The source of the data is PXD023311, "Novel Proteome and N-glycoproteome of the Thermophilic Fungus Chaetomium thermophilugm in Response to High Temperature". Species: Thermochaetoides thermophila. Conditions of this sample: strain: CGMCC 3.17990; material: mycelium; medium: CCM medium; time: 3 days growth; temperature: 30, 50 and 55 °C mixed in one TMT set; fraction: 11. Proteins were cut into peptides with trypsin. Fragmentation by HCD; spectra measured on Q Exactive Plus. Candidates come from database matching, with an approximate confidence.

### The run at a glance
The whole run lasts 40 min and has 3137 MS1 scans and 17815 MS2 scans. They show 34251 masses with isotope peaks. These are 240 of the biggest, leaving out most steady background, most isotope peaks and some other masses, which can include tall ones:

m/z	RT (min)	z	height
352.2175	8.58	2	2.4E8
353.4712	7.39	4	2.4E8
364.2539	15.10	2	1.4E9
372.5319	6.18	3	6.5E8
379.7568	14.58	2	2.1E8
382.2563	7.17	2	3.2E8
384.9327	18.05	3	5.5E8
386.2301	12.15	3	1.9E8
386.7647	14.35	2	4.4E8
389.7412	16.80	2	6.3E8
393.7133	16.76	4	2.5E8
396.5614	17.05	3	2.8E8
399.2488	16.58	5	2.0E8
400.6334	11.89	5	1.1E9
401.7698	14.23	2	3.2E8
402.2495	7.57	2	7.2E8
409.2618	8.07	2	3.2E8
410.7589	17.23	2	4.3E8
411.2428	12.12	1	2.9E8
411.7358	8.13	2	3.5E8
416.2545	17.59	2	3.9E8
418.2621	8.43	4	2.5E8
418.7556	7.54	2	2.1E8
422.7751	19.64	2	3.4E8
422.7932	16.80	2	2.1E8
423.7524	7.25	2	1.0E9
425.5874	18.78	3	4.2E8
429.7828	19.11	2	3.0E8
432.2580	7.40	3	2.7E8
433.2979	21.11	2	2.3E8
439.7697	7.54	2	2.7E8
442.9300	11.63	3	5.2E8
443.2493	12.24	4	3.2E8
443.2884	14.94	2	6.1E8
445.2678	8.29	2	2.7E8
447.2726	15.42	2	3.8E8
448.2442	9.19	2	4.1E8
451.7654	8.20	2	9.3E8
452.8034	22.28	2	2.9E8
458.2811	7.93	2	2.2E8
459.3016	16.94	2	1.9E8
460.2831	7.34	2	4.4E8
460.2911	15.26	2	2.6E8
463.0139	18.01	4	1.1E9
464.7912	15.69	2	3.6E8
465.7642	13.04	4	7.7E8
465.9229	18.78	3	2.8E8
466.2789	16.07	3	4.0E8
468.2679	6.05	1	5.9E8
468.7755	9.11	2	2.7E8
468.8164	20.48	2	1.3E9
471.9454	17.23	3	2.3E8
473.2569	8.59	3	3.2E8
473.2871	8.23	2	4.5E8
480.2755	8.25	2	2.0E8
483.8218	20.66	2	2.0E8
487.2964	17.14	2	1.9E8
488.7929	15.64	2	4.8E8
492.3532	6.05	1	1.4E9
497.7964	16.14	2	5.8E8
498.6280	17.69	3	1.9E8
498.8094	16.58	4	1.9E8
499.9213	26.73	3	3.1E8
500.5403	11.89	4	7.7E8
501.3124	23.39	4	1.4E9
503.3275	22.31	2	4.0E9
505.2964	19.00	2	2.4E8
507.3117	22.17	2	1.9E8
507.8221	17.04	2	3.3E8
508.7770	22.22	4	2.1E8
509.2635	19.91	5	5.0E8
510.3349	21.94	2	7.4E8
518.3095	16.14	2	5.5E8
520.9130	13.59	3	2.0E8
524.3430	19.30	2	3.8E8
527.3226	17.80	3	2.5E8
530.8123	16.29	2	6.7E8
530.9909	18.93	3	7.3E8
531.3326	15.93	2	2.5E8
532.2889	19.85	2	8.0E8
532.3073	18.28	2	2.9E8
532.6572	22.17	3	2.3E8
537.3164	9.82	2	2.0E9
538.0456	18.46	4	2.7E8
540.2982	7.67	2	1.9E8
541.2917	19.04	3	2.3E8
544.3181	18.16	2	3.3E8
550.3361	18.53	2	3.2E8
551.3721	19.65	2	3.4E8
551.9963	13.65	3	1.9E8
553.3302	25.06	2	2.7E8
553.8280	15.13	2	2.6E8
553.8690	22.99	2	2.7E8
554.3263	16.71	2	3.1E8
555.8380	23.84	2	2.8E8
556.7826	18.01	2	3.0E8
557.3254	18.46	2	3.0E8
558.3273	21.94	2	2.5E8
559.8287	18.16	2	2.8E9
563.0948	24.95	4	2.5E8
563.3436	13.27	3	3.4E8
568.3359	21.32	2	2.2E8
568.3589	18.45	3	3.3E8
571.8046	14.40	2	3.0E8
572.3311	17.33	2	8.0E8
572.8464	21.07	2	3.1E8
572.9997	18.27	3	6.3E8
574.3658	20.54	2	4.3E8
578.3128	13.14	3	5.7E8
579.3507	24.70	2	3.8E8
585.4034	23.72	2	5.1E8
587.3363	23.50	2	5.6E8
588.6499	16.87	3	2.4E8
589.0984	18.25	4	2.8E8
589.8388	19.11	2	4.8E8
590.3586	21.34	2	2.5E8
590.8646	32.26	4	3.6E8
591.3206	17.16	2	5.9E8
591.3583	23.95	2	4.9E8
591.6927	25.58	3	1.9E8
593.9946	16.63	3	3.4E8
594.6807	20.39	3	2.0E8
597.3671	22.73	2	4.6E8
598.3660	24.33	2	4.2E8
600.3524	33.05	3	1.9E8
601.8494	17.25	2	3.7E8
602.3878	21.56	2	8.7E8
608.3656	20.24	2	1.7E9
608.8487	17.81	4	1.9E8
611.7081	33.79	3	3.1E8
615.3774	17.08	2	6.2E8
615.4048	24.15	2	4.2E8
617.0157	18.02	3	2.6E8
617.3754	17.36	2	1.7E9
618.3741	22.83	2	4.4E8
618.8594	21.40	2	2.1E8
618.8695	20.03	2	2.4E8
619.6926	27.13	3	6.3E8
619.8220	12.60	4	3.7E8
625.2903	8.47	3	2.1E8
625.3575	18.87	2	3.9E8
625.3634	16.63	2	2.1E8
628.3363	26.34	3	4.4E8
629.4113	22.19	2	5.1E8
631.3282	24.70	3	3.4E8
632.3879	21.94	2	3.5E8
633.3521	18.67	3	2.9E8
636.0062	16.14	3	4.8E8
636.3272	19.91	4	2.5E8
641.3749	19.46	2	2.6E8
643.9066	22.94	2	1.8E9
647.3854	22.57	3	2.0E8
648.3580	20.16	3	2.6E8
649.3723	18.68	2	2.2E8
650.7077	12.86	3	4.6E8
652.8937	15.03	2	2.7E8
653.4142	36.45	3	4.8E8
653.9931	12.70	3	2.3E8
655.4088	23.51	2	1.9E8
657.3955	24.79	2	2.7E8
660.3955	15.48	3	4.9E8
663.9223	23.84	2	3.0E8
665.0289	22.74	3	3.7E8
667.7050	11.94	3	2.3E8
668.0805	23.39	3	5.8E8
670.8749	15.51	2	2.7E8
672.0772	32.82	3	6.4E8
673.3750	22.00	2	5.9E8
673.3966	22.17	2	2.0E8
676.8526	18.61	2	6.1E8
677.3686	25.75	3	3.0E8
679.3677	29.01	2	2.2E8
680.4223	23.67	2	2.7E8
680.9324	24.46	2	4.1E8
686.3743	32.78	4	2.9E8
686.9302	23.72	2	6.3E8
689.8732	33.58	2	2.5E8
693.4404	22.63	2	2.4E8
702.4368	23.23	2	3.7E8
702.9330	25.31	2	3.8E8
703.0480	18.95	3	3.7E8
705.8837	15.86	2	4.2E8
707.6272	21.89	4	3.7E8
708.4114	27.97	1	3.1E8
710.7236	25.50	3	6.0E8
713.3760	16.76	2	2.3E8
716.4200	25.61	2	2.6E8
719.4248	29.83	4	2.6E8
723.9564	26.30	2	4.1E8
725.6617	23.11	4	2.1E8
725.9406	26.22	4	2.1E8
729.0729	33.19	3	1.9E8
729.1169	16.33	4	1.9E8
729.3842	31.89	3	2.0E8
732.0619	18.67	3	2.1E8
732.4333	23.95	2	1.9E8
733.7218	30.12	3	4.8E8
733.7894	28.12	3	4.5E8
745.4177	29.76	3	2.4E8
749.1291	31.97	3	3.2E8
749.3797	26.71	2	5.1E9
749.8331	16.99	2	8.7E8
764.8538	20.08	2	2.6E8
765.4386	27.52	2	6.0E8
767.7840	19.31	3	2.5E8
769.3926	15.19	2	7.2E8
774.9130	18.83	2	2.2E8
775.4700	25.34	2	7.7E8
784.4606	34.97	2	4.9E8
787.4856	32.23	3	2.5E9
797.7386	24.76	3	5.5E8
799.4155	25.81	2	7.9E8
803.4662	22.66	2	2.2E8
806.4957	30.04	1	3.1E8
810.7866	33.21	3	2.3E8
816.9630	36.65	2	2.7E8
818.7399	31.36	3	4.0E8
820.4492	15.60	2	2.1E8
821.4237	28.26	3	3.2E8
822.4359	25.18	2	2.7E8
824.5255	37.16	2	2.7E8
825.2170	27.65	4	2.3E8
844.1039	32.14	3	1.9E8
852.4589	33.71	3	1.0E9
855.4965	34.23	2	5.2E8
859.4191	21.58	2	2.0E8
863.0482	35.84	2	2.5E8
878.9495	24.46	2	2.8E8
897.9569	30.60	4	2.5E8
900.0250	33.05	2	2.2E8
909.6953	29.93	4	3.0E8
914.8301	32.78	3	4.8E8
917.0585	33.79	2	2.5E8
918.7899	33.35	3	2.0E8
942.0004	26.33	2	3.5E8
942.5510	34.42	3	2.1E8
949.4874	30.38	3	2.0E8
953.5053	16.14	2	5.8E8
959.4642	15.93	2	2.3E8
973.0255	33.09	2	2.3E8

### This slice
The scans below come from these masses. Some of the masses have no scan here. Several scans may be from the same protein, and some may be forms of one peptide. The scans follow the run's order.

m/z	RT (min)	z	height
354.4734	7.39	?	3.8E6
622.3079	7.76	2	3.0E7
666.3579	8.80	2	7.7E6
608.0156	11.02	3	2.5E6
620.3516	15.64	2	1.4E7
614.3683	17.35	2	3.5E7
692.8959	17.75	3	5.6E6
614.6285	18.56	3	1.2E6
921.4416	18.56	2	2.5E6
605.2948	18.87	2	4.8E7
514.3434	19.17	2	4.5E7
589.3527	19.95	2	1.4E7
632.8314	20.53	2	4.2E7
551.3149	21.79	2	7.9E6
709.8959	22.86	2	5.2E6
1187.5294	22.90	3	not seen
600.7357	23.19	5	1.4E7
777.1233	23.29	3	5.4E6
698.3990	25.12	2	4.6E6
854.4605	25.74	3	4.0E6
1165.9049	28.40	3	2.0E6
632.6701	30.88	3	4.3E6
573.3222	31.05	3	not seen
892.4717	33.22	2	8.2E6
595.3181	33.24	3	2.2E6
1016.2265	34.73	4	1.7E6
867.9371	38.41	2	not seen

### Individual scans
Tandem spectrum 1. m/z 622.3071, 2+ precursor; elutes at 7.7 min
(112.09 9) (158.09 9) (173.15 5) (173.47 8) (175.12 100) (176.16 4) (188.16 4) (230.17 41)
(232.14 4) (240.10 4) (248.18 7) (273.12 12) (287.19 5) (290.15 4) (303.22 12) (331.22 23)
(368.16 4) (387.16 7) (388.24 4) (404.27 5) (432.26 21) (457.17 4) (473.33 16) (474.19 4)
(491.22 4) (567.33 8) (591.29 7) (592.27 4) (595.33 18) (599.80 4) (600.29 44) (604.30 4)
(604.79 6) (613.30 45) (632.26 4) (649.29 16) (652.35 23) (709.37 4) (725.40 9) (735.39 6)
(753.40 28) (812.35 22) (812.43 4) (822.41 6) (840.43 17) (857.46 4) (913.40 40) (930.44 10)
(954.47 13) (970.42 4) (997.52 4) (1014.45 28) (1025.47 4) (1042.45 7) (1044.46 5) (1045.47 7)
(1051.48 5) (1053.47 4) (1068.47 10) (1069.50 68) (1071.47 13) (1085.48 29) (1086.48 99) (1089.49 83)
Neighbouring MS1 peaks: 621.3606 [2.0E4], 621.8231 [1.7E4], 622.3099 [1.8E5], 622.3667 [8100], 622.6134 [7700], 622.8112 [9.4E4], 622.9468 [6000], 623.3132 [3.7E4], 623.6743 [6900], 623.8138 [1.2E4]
Assignment: [TMT6plex]-TTYGTSNDR, almost certain
Identified fragments: 175.12 = y1; 290.15 = y2; 491.22 = y4; 592.27 = y5; 649.29 = y6; 812.35 = y7; 913.40 = y8; 331.22 = b1; 432.26 = b2; 595.33 = b3; 652.35 = b4; 753.40 = b5; 840.43 = b6; 954.47 = b7; 1069.50 = b8; 158.09 = y1-NH3; 273.12 = y2-NH3; 387.16 = y3-NH3; 474.19 = y4-NH3; 632.26 = y6-NH3; 735.39 = b5-H2O; 822.41 = b6-H2O; 1051.48 = b8-H2O; 303.22 = a1; 404.27 = a2; 567.33 = a3; 725.40 = a5; 812.43 = a6; 613.30 = parent-H2O²⁺; 112.09 = immonium R-NH3; 230.17 = intact tag

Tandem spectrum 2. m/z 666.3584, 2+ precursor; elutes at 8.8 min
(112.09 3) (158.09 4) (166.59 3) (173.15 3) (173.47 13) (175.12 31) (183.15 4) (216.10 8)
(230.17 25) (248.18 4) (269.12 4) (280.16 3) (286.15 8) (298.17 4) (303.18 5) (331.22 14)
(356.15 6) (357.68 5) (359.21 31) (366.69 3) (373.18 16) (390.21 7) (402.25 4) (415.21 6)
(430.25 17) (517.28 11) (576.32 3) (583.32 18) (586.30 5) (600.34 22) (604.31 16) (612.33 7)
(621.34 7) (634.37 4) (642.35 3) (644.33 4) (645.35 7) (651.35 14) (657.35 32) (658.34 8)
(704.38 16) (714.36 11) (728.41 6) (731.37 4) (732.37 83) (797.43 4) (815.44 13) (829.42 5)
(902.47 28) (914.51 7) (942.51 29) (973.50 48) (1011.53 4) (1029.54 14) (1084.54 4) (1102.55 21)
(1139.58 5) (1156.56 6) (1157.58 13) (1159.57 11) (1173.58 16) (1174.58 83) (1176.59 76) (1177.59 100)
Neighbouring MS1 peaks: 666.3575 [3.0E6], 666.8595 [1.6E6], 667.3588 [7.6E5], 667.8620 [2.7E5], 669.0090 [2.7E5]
Assignment: [TMT6plex]-EASSQPLSQR, almost certain
Identified fragments: 175.12 = y1; 303.18 = y2; 390.21 = y3; 600.34 = y5; 728.41 = y6; 815.44 = y7; 902.47 = y8; 973.50 = y9; 359.21 = b1; 430.25 = b2; 517.28 = b3; 604.31 = b4; 732.37 = b5; 829.42 = b6; 942.51 = b7; 1029.54 = b8; 158.09 = y1-NH3; 286.15 = y2-NH3; 373.18 = y3-NH3; 583.32 = y5-NH3; 586.30 = b4-H2O; 714.36 = b5-H2O; 1011.53 = b8-H2O; 1139.58 = b9-H2O; 331.22 = a1; 402.25 = a2; 576.32 = a4; 704.38 = a5; 914.51 = a7; 657.35 = parent-H2O²⁺; 216.10 = internal-SQ; 280.16 = internal-PLS-H2O; 298.17 = internal-PLS; 112.09 = immonium R-NH3; 230.17 = intact tag

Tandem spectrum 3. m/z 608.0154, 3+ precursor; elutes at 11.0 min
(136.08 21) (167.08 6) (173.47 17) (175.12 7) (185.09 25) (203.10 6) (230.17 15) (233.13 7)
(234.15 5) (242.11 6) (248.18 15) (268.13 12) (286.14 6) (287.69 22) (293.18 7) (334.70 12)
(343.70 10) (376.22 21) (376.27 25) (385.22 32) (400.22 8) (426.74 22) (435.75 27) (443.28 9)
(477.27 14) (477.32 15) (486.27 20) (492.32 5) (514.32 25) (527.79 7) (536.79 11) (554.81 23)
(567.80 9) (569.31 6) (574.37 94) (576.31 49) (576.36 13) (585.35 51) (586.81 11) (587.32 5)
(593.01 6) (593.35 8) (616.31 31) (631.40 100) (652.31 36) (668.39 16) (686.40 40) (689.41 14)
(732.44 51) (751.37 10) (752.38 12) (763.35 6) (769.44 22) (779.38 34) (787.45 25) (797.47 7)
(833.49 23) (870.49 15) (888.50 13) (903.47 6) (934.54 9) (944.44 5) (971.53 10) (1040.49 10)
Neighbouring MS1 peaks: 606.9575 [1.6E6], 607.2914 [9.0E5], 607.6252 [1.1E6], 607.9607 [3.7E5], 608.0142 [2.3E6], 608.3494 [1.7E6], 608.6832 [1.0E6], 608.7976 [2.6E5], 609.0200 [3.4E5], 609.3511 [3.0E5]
Assignment: [TMT6plex]-AAAAATTTTTTGPTK[TMT6plex], almost certain
Identified fragments: 376.27 = y1; 477.32 = y2; 574.37 = y3; 287.69 = y3²⁺; 631.40 = y4; 732.44 = y5; 833.49 = y6; 934.54 = y7; 443.28 = b3; 514.32 = b4; 585.35 = b5; 686.40 = b6; 787.45 = b7; 888.50 = b8; 668.39 = b6-H2O; 769.44 = b7-H2O; 870.49 = b8-H2O; 971.53 = b9-H2O; 185.09 = internal-TT-H2O; 203.10 = internal-TT; 230.17 = intact tag
Another precursor seems to contribute: [TMT6plex]-EEAGYPYQPHENR (3+, m/z 606.96): 175.12 = y1; 616.31 = b4; 652.31 = y5; 779.38 = b5; 1040.49 = y8

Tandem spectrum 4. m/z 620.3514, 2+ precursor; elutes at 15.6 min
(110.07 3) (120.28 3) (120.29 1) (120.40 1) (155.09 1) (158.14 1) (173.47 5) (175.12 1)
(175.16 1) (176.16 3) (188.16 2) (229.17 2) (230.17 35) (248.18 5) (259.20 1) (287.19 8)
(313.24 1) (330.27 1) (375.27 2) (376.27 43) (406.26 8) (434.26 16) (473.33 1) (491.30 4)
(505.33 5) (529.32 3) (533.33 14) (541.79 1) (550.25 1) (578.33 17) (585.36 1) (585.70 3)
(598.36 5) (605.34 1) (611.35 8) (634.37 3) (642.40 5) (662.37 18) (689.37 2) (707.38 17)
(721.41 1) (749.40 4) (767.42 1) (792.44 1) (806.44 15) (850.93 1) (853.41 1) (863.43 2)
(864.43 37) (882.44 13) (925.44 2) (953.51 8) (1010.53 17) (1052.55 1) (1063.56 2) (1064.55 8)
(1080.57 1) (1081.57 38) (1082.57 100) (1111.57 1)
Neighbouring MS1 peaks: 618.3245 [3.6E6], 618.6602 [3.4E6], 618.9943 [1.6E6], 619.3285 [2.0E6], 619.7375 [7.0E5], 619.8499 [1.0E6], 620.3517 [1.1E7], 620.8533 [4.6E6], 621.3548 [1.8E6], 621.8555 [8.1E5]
Assignment: [TMT6plex]-GFVESDK[TMT6plex], almost certain
Identified fragments: 376.27 = y1; 491.30 = y2; 578.33 = y3; 707.38 = y4; 806.44 = y5; 953.51 = y6; 287.19 = b1; 434.26 = b2; 533.33 = b3; 662.37 = b4; 749.40 = b5; 864.43 = b6; 689.37 = y4-H2O; 259.20 = a1; 406.26 = a2; 505.33 = a3; 634.37 = a4; 721.41 = a5; 611.35 = parent-H2O²⁺; 230.17 = intact tag

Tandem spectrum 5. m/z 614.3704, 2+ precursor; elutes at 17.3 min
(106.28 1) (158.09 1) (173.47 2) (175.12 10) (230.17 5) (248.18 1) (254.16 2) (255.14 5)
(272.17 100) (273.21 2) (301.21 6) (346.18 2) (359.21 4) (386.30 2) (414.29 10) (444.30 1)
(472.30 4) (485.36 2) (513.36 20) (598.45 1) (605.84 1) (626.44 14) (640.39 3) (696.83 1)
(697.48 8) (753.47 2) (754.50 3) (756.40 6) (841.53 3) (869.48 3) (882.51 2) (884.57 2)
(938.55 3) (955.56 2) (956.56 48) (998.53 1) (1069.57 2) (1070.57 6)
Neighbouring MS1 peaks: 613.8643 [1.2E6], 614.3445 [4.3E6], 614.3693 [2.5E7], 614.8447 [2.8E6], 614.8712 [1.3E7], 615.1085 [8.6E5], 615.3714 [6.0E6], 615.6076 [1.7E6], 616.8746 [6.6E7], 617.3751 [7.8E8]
Assignment: [TMT6plex]-ALVIAGSDPR, highly likely
Identified fragments: 175.12 = y1; 272.17 = y2; 301.21 = b1; 414.29 = b2; 513.36 = b3; 626.44 = b4; 697.48 = b5; 754.50 = b6; 841.53 = b7; 956.56 = b8; 158.09 = y1-NH3; 254.16 = y2-H2O; 255.14 = y2-NH3; 938.55 = b8-H2O; 273.21 = a1; 386.30 = a2; 485.36 = a3; 598.45 = a4; 230.17 = intact tag
Another precursor seems to contribute: [TMT6plex]-ELPAIEGNR (2+, m/z 614.34): 346.18 = y3; 472.30 = b2; 640.39 = b4; 753.47 = b5; 756.40 = y7; 869.48 = y8; 882.51 = b6

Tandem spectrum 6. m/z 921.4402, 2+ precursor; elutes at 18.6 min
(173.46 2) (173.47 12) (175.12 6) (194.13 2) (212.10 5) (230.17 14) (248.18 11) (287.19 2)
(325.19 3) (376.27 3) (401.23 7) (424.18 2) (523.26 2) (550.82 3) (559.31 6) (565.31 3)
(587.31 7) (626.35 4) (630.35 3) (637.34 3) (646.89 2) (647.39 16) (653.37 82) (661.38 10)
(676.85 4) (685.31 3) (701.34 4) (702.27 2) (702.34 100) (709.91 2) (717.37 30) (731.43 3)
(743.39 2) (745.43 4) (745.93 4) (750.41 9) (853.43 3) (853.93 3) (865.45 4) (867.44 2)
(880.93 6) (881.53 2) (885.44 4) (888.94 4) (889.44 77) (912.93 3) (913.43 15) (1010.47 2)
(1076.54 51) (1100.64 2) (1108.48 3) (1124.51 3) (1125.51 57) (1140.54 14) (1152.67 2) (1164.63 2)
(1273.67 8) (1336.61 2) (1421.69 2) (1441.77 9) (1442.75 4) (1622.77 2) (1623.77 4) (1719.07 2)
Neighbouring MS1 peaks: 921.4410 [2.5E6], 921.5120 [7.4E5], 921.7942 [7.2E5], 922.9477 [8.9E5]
Assignment: [TMT6plex]-GNWDPNPDPNIAM[Oxidation]R, almost certain
Identified fragments: 175.12 = y1; 717.37 = y6; 1140.54 = y10; 287.19 = b1; 401.23 = b2; 587.31 = b3; 702.34 = b4; 913.43 = b6; 1125.51 = b8; 1336.61 = b10; 653.37 = y6-CH4SO; 865.45 = y8-CH4SO; 1076.54 = y10-CH4SO; 685.31 = b4-NH3; 1108.48 = b8-NH3; 559.31 = a3; 885.44 = a6; 889.44 = parent-CH4SO²⁺; 912.93 = parent-NH3²⁺; 325.19 = internal-PNI; 424.18 = internal-DPNP; 230.17 = intact tag

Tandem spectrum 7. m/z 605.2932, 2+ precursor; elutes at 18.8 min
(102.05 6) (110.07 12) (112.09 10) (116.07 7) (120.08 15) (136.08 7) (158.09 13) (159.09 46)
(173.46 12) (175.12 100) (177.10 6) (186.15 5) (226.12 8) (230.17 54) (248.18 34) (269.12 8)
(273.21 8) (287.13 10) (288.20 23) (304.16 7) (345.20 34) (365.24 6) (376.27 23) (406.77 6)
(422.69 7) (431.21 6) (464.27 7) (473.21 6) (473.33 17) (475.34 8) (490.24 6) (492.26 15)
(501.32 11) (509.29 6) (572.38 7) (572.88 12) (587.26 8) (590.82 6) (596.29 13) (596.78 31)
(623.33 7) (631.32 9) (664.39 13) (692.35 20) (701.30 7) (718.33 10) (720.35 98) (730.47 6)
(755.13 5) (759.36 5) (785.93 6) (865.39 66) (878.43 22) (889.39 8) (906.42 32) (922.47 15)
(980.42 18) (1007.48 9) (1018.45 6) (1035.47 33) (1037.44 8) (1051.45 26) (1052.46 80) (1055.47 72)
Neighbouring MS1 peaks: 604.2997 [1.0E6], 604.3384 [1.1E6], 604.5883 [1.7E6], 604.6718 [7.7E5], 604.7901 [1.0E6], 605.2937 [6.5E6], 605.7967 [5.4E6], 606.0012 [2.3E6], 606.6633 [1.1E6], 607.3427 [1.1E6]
Assignment: [TMT6plex]-DFNNWER, almost certain
Identified fragments: 175.12 = y1; 304.16 = y2; 490.24 = y3; 718.33 = y5; 865.39 = y6; 345.20 = b1; 492.26 = b2; 720.35 = b4; 906.42 = b5; 1035.47 = b6; 158.09 = y1-NH3; 287.13 = y2-NH3; 473.21 = y3-NH3; 587.26 = y4-NH3; 701.30 = y5-NH3; 1018.45 = b6-NH3; 464.27 = a2; 692.35 = a4; 878.43 = a5; 1007.48 = a6; 596.29 = parent-H2O²⁺; 596.78 = parent-NH3²⁺; 102.05 = immonium E; 112.09 = immonium R-NH3; 120.08 = immonium F; 159.09 = immonium W; 230.17 = intact tag

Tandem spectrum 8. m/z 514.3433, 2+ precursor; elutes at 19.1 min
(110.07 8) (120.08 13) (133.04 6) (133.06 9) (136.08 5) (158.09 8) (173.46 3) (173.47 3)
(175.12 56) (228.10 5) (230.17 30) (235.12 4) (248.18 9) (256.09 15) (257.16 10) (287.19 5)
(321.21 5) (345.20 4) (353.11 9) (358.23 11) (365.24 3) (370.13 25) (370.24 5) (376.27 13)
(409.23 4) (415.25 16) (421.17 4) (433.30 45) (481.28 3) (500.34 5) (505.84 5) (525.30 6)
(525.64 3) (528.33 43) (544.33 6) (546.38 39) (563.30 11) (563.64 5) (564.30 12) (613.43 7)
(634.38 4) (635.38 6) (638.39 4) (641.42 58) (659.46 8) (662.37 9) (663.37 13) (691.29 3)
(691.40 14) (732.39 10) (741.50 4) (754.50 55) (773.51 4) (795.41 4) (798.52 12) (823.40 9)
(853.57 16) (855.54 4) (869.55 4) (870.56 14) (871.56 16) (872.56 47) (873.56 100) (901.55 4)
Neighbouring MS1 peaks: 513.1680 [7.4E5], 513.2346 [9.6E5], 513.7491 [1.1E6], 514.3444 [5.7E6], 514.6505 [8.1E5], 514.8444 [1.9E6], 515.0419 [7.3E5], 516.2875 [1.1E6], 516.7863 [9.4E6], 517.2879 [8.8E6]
Assignment: [TMT6plex]-GQIILVR, almost certain
Identified fragments: 175.12 = y1; 741.50 = y6; 287.19 = b1; 415.25 = b2; 528.33 = b3; 641.42 = b4; 754.50 = b5; 853.57 = b6; 158.09 = y1-NH3; 257.16 = y2-NH3; 370.24 = y3-NH3; 500.34 = a3; 230.17 = intact tag

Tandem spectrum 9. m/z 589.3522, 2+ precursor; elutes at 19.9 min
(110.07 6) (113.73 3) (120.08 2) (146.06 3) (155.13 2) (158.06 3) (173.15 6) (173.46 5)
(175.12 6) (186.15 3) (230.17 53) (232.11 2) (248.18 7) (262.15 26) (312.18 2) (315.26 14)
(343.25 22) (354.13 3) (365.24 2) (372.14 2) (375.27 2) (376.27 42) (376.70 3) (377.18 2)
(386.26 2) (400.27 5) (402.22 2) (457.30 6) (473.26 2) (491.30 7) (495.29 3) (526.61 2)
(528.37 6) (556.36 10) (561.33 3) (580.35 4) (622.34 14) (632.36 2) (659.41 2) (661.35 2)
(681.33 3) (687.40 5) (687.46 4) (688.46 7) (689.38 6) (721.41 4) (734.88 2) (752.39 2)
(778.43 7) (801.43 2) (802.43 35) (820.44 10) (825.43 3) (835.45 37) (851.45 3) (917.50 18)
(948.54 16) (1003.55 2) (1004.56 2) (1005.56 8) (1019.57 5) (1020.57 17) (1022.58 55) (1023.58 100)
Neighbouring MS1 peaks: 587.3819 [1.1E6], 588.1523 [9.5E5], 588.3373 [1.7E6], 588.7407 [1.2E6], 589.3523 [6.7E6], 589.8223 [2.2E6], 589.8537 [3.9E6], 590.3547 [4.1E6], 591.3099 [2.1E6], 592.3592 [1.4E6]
Assignment: [TMT6plex]-LGGVMDK[TMT6plex], almost certain
Identified fragments: 376.27 = y1; 491.30 = y2; 622.34 = y3; 721.41 = y4; 778.43 = y5; 835.45 = y6; 343.25 = b1; 400.27 = b2; 457.30 = b3; 556.36 = b4; 687.40 = b5; 802.43 = b6; 315.26 = a1; 528.37 = a4; 659.41 = a5; 580.35 = parent-H2O²⁺; 230.17 = intact tag

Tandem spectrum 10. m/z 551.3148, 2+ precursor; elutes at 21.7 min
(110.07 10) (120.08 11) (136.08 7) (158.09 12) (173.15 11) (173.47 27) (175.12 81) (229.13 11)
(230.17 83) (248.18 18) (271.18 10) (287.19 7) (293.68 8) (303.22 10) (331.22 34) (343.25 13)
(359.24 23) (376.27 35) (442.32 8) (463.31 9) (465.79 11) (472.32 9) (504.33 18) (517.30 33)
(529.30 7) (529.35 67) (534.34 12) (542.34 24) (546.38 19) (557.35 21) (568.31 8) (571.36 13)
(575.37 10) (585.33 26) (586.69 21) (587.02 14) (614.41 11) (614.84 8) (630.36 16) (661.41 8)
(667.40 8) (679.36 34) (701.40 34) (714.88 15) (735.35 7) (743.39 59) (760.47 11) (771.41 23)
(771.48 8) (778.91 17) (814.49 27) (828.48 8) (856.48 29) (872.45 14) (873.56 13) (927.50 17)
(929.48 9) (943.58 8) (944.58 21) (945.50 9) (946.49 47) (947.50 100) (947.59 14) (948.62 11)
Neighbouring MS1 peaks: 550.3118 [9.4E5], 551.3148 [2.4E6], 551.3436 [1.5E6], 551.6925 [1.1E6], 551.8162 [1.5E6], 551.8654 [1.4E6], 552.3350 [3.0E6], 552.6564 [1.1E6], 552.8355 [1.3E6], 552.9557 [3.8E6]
Assignment: [TMT6plex]-TWPELAR, highly likely
Identified fragments: 175.12 = y1; 359.24 = y3; 585.33 = y5; 771.41 = y6; 331.22 = b1; 517.30 = b2; 743.39 = b4; 856.48 = b5; 158.09 = y1-NH3; 229.13 = y2-NH3; 568.31 = y5-NH3; 303.22 = a1; 828.48 = a5; 230.17 = intact tag

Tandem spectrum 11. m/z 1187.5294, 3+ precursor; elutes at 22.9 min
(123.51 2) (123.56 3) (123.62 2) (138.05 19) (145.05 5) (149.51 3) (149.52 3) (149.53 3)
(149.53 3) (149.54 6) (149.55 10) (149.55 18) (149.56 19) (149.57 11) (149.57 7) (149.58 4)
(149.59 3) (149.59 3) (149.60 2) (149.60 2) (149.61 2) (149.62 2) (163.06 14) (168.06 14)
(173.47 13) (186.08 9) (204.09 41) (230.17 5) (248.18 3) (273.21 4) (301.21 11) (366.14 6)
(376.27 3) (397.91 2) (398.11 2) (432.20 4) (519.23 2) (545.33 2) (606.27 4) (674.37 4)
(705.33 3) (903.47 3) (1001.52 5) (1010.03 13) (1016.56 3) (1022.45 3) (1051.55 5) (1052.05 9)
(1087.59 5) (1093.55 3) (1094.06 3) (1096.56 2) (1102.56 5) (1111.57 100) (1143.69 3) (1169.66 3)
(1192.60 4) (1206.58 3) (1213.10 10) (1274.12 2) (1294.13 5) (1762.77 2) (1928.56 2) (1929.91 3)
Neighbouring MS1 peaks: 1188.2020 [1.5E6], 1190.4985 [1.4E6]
Assignment: [TMT6plex]-APFEQTIAIN[Glycan:HexNAc2Hex7]VSSPC[Carbamidomethyl]R via the M+1 peak, highly likely
Identified fragments: 432.20 = y3; 519.23 = y4; 606.27 = y5; 705.33 = y6; 301.21 = b1; 545.33 = b3; 674.37 = b4; 903.47 = b6; 1016.56 = b7; 1087.59 = b8; 273.21 = a1; 138.05 = oxonium HexNAc fragment; 168.06 = oxonium HexNAc-2H2O; 186.08 = oxonium HexNAc-H2O; 204.09 = oxonium HexNAc; 366.14 = oxonium HexHexNAc; 1010.03 = Y0²⁺; 1111.57 = Y1²⁺; 1213.10 = Y2²⁺; 1294.13 = Y3²⁺; 230.17 = intact tag

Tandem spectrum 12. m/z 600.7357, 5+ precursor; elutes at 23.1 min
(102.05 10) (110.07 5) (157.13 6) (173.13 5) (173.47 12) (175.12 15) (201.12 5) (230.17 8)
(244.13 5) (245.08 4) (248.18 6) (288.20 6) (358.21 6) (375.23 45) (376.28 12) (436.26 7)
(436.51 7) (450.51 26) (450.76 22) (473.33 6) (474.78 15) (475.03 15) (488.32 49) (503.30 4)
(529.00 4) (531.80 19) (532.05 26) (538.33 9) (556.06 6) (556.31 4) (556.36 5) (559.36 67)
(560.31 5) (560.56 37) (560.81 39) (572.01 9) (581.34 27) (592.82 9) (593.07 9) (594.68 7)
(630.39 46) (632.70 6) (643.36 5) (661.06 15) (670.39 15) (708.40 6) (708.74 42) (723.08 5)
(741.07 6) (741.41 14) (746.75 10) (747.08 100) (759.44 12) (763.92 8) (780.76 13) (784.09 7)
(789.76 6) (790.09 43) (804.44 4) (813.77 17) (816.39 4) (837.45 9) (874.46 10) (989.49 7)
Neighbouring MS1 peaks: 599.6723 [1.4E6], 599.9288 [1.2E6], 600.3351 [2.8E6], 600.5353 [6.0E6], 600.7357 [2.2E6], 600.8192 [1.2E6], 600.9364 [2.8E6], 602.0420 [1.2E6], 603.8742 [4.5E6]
Assignment: unassigned

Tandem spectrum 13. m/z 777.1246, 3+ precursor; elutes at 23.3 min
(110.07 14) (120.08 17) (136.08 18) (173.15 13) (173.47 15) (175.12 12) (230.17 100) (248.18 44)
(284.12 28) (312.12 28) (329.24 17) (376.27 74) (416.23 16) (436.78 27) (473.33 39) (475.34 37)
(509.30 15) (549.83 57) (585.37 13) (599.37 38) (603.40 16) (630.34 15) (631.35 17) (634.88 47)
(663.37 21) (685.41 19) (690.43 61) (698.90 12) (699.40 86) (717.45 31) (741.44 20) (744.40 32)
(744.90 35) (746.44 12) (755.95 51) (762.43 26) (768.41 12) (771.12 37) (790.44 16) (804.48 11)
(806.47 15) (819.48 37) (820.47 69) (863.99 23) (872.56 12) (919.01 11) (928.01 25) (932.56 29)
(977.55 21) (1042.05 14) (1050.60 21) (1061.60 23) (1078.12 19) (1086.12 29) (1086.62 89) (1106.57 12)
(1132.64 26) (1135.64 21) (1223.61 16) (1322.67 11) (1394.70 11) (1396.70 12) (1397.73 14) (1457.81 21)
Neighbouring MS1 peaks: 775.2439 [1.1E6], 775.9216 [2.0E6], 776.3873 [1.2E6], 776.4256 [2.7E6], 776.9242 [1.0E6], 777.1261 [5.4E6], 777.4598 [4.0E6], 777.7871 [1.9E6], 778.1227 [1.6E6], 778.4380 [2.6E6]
Assignment: [TMT6plex]-GEVK[TMT6plex]PEVAELESQVK[TMT6plex], almost certain
Identified fragments: 376.27 = y1; 475.34 = y2; 603.40 = y3; 690.43 = y4; 819.48 = y5; 932.56 = y6; 1061.60 = y7; 1132.64 = y8; 1457.81 = y11; 416.23 = b2; 872.56 = b4; 436.78 = b4²⁺; 549.83 = b6²⁺; 599.37 = b7²⁺; 634.88 = b8²⁺; 699.40 = b9²⁺; 755.95 = b10²⁺; 820.47 = b11²⁺; 863.99 = b12²⁺; 928.01 = b13²⁺; 977.55 = b14²⁺; 919.01 = b13-H2O²⁺; 771.12 = parent-H2O³⁺; 230.17 = intact tag

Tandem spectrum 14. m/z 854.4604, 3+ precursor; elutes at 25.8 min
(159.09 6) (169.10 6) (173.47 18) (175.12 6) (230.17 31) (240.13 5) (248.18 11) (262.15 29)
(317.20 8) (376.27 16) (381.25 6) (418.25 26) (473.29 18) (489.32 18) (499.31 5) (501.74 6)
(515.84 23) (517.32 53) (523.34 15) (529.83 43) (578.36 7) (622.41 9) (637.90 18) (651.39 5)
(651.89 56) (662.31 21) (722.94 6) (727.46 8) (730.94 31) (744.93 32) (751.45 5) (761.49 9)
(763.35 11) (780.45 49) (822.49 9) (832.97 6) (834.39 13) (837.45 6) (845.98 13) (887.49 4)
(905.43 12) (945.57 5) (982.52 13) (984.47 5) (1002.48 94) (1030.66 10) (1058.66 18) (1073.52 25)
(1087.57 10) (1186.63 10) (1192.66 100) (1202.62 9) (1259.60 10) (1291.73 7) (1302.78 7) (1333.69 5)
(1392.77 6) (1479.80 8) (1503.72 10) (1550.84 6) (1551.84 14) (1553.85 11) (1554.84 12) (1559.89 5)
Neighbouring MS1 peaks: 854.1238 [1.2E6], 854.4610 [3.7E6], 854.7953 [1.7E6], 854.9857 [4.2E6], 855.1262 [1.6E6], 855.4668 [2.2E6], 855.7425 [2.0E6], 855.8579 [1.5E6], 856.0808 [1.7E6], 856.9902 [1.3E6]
Assignment: [TMT6plex]-SSK[TMT6plex]PSLPFWAPAATPSTDSR, almost certain
Identified fragments: 175.12 = y1; 262.15 = y2; 662.31 = y6; 763.35 = y7; 834.39 = y8; 905.43 = y9; 1002.48 = y10; 501.74 = y10²⁺; 1073.52 = y11; 1259.60 = y12; 1503.72 = y14; 317.20 = b1; 761.49 = b3; 381.25 = b3²⁺; 945.57 = b5; 473.29 = b5²⁺; 1058.66 = b6; 529.83 = b6²⁺; 578.36 = b7²⁺; 1302.78 = b8; 651.89 = b8²⁺; 744.93 = b9²⁺; 1559.89 = b10; 780.45 = b10²⁺; 984.47 = y10-H2O; 1030.66 = a6; 169.10 = internal-AP; 240.13 = internal-APA; 159.09 = immonium W; 230.17 = intact tag

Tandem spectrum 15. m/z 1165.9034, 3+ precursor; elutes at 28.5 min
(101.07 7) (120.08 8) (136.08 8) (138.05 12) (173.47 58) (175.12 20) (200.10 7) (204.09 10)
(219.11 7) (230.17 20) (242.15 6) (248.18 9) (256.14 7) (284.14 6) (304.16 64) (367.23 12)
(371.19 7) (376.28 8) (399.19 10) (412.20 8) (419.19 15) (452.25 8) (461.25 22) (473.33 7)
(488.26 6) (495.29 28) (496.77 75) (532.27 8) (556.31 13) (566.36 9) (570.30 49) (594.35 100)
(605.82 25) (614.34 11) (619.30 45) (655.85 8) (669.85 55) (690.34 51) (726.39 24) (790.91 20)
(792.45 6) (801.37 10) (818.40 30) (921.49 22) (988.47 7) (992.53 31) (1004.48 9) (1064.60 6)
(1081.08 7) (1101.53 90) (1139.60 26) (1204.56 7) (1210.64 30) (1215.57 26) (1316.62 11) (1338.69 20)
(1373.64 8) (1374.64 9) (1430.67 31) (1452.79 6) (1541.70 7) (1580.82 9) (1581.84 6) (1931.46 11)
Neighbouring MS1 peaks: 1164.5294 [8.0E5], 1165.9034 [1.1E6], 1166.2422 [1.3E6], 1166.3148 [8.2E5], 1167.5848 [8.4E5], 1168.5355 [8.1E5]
Assignment: [TMT6plex]-HQVPTEAFAQLEIN[Deamidated]EQGGTNPWQASLDER, about even; [TMT6plex]-HQVPTEAFAQLEINEQGGTNPWQASLDER via the M+1 peak, less likely; [TMT6plex]-HQVPTEAFAQLEINEQ[Deamidated]GGTNPWQASLDER, less likely
The extra dalton could be deamidation or an isotope peak.
Identified fragments (best match): 175.12 = y1; 304.16 = y2; 419.19 = y3; 532.27 = y4; 619.30 = y5; 690.34 = y6; 818.40 = y7; 1004.48 = y8; 1101.53 = y9; 1215.57 = y10; 1316.62 = y11; 1373.64 = y12; 1430.67 = y13; 367.23 = b1; 495.29 = b2; 594.35 = b3; 792.45 = b5; 921.49 = b6; 461.25 = b6²⁺; 992.53 = b7; 496.77 = b7²⁺; 1139.60 = b8; 570.30 = b8²⁺; 1210.64 = b9; 605.82 = b9²⁺; 1338.69 = b10; 669.85 = b10²⁺; 726.39 = b11²⁺; 1580.82 = b12; 790.91 = b12²⁺; 801.37 = y7-NH3; 1541.70 = y14-NH3; 452.25 = b6-H2O²⁺; 566.36 = a3; 200.10 = internal-AQ; 219.11 = internal-AF; 242.15 = internal-QL; 256.14 = internal-PW-CO; 284.14 = internal-PW; 371.19 = internal-QLE; 399.19 = internal-PTEA; 412.20 = internal-PWQ; 101.07 = immonium Q; 120.08 = immonium F; 230.17 = intact tag; 1374.64 = y12 M+1

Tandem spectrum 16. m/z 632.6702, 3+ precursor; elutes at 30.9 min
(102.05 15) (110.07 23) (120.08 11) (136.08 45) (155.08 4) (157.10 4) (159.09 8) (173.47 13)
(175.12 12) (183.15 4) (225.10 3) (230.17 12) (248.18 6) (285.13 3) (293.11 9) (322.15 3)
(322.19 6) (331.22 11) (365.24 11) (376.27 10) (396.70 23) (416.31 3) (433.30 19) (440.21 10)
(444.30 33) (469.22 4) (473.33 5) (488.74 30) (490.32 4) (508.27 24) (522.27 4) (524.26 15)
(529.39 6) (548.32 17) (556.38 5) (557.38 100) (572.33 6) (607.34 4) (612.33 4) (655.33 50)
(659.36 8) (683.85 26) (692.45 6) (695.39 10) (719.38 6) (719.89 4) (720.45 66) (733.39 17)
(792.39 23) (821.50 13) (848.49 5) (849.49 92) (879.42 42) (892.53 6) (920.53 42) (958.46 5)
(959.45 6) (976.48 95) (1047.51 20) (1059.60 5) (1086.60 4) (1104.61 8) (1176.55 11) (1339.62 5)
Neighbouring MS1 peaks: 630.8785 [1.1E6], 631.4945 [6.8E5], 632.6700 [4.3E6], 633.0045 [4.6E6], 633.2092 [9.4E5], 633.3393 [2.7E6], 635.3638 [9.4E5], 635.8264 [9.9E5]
Assignment: [TMT6plex]-TLLYEAPSHFWFR, almost certain
Identified fragments: 175.12 = y1; 322.19 = y2; 508.27 = y3; 655.33 = y4; 792.39 = y5; 396.70 = y5²⁺; 879.42 = y6; 440.21 = y6²⁺; 976.48 = y7; 488.74 = y7²⁺; 1047.51 = y8; 524.26 = y8²⁺; 1176.55 = y9; 1339.62 = y10; 331.22 = b1; 444.30 = b2; 557.38 = b3; 720.45 = b4; 849.49 = b5; 920.53 = b6; 1104.61 = b8; 958.46 = y7-H2O; 959.45 = y7-NH3; 1086.60 = b8-H2O; 612.33 = b9-H2O²⁺; 416.31 = a2; 529.39 = a3; 692.45 = a4; 821.50 = a5; 892.53 = a6; 225.10 = internal-SH; 285.13 = internal-HF; 293.11 = internal-YE; 322.15 = internal-PSH; 469.22 = internal-PSHF; 102.05 = immonium E; 110.07 = immonium H; 120.08 = immonium F; 136.08 = immonium Y; 159.09 = immonium W; 230.17 = intact tag

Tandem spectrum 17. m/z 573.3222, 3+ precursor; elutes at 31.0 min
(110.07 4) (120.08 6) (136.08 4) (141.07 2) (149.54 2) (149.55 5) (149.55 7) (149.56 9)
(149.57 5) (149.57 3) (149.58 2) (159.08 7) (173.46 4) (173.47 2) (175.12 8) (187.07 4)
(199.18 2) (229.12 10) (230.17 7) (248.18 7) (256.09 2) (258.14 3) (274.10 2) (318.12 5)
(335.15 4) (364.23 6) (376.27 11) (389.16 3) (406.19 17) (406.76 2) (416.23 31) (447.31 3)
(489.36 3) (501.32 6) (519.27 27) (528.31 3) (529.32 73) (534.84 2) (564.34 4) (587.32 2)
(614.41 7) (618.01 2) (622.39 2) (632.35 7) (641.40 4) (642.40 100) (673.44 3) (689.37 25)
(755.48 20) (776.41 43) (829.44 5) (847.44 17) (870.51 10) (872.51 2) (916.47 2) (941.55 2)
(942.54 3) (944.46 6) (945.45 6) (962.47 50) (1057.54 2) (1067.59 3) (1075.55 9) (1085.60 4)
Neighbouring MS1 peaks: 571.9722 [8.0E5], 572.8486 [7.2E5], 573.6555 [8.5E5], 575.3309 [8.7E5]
Assignment: [TMT6plex]-ADIIIN[Deamidated]ASGLLAC[Carbamidomethyl]R via the M+1 peak, highly likely
Identified fragments: 175.12 = y1; 335.15 = y2; 406.19 = y3; 519.27 = y4; 632.35 = y5; 689.37 = y6; 776.41 = y7; 847.44 = y8; 962.47 = y9; 1075.55 = y10; 416.23 = b2; 529.32 = b3; 642.40 = b4; 755.48 = b5; 870.51 = b6; 941.55 = b7; 1085.60 = b9; 318.12 = y2-NH3; 389.16 = y3-NH3; 944.46 = y9-H2O; 945.45 = y9-NH3; 1057.54 = y10-H2O; 1067.59 = b9-H2O; 501.32 = a3; 614.41 = a4; 141.07 = internal-AS-H2O; 159.08 = internal-AS; 187.07 = internal-N[Deamidated]A; 229.12 = internal-DI; 256.09 = internal-N[Deamidated]AS-H2O; 258.14 = internal-SGL; 274.10 = internal-N[Deamidated]AS; 230.17 = intact tag

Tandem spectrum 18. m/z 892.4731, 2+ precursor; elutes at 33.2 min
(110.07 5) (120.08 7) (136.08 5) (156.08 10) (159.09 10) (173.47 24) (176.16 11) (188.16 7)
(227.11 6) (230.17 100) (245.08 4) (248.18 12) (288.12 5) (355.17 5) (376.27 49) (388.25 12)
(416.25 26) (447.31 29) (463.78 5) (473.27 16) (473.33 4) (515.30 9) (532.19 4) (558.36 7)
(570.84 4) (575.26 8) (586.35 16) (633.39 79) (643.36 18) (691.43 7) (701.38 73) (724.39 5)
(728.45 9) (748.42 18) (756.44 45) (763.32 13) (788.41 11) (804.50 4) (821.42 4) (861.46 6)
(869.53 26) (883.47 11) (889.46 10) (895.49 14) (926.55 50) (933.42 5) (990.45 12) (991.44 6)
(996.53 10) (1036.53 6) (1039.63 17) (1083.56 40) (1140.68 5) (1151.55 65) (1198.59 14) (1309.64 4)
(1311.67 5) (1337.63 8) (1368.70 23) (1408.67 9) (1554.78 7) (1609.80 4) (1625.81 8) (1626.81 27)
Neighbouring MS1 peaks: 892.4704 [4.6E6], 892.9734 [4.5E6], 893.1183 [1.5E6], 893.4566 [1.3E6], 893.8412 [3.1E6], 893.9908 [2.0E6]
Assignment: [TMT6plex]-WGLDSTFDWAK[TMT6plex], almost certain
Identified fragments: 376.27 = y1; 447.31 = y2; 633.39 = y3; 748.42 = y4; 895.49 = y5; 996.53 = y6; 1083.56 = y7; 1198.59 = y8; 1311.67 = y9; 1368.70 = y10; 416.25 = b1; 473.27 = b2; 586.35 = b3; 701.38 = b4; 788.41 = b5; 889.46 = b6; 1036.53 = b7; 1151.55 = b8; 1337.63 = b9; 1408.67 = b10; 388.25 = a1; 558.36 = a3; 861.46 = a6; 1309.64 = a9; 883.47 = parent-H2O²⁺; 120.08 = immonium F; 159.09 = immonium W; 230.17 = intact tag

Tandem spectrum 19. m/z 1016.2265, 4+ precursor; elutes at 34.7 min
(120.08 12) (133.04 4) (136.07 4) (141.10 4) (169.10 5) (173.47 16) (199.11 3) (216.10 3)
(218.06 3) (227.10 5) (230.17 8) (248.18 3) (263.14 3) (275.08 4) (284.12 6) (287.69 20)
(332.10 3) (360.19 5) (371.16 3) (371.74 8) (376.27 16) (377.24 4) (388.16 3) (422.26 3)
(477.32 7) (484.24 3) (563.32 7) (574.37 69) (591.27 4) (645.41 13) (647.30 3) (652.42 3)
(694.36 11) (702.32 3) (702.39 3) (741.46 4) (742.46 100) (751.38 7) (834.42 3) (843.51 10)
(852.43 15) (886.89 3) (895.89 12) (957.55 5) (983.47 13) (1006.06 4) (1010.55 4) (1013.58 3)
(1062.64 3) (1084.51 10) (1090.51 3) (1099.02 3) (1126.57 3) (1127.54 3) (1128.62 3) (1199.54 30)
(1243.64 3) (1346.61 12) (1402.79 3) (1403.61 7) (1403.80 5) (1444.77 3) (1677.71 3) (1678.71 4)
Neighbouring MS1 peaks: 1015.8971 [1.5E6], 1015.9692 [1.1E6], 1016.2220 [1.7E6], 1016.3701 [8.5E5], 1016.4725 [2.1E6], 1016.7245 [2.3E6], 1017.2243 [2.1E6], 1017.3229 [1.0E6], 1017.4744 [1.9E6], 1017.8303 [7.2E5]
Assignment: no peptide assigned

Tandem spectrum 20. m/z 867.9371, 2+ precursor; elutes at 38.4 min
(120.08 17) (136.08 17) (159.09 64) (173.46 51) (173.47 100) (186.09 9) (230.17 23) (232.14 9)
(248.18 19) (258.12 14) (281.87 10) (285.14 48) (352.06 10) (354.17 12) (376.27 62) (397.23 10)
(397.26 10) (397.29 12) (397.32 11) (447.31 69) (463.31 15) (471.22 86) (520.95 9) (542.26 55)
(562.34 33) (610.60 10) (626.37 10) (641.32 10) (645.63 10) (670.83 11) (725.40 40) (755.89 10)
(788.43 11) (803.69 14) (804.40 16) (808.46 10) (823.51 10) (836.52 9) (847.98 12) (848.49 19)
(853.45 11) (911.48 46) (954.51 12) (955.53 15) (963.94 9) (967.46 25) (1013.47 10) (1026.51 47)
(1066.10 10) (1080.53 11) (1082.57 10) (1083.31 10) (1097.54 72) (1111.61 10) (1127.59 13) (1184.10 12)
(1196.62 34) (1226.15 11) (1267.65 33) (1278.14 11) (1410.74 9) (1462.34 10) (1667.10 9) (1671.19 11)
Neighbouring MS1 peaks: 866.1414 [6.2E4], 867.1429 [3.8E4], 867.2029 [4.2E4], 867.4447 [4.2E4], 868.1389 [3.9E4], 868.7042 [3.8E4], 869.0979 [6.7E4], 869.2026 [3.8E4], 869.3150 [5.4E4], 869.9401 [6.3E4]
Assignment: unknown

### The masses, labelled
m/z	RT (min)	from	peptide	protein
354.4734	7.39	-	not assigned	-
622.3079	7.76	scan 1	[TMT6plex]-TTYGTSNDR	Translation initiation factor 4B-like protein (G0S6U9)
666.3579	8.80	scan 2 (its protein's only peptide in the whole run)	[TMT6plex]-EASSQPLSQR	MINDY deubiquitinase domain-containing protein (G0RZ41) (rests on one peptide)
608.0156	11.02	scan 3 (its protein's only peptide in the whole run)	[TMT6plex]-AAAAATTTTTTGPTK[TMT6plex]	NUP85 (rests on one peptide)
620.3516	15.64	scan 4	[TMT6plex]-GFVESDK[TMT6plex]	Gylcosyl hydrolase 115 C-terminal domain-containing protein (G0S2R7)
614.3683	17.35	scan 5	[TMT6plex]-ALVIAGSDPR	Gylcosyl hydrolase 115 C-terminal domain-containing protein (G0S2R7)
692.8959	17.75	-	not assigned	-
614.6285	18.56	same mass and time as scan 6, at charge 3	[TMT6plex]-GNWDPNPDPNIAM[Oxidation]R	D-amino-acid oxidase-like protein (G0S7P3)
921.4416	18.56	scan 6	[TMT6plex]-GNWDPNPDPNIAM[Oxidation]R	D-amino-acid oxidase-like protein (G0S7P3)
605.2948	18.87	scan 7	[TMT6plex]-DFNNWER	Translation initiation factor 4B-like protein (G0S6U9)
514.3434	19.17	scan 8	[TMT6plex]-GQIILVR	D-amino-acid oxidase-like protein (G0S7P3)
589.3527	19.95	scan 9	[TMT6plex]-LGGVMDK[TMT6plex]	D-amino-acid oxidase-like protein (G0S7P3)
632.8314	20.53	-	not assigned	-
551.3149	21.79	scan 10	[TMT6plex]-TWPELAR	D-amino-acid oxidase-like protein (G0S7P3)
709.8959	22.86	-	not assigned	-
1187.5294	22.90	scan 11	[TMT6plex]-APFEQTIAIN[Glycan:HexNAc2Hex7]VSSPC[Carbamidomethyl]R via the M+1 peak	Gylcosyl hydrolase 115 C-terminal domain-containing protein (G0S2R7)
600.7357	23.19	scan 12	not assigned	-
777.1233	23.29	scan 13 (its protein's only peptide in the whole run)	[TMT6plex]-GEVK[TMT6plex]PEVAELESQVK[TMT6plex]	E3 ubiquitin protein ligase (G0S619) (rests on one peptide)
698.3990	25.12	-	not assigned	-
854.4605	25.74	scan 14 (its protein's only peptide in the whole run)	[TMT6plex]-SSK[TMT6plex]PSLPFWAPAATPSTDSR	RING-type domain-containing protein (G0S6A0) (rests on one peptide)
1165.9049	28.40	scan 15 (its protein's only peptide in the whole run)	[TMT6plex]-HQVPTEAFAQLEIN[Deamidated]EQGGTNPWQASLDER (uncertain)	MINDY deubiquitinase domain-containing protein (G0RZ41) (rests on one peptide)
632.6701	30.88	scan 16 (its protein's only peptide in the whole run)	[TMT6plex]-TLLYEAPSHFWFR	Uncharacterized protein (G0S5P9) (rests on one peptide)
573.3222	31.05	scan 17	[TMT6plex]-ADIIIN[Deamidated]ASGLLAC[Carbamidomethyl]R via the M+1 peak	D-amino-acid oxidase-like protein (G0S7P3)
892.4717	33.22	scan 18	[TMT6plex]-WGLDSTFDWAK[TMT6plex]	Gylcosyl hydrolase 115 C-terminal domain-containing protein (G0S2R7)
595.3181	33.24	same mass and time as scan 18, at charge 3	[TMT6plex]-WGLDSTFDWAK[TMT6plex]	Gylcosyl hydrolase 115 C-terminal domain-containing protein (G0S2R7)
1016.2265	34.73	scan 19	not assigned	-
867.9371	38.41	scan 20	not assigned	-

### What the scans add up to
- Scans 1 and 7: 2 peptides of Translation initiation factor 4B-like protein (CTHT_0026950, G0S6U9, Chaetomium thermophilum). These scans cover residues 48-56 and 201-207 of its 526 residues.
- Scans 2 and 15: 2 peptides of MINDY deubiquitinase domain-containing protein (CTHT_0001620, G0RZ41, Chaetomium thermophilum). These scans cover residues 285-313 and 501-510 of its 1098 residues.
- Scans 4, 5, 11 and 18: 4 peptides of Gylcosyl hydrolase 115 C-terminal domain-containing protein (CTHT_0018210, G0S2R7, Chaetomium thermophilum). These scans cover residues 173-182, 525-535, 806-821 and 849-855 of its 1073 residues.
- Scans 6, 8, 9, 10 and 17: 5 peptides of D-amino-acid oxidase-like protein (CTHT_0037050, G0S7P3, Chaetomium thermophilum). These scans cover residues 66-72, 186-206, 213-219 and 260-273 of its 361 residues.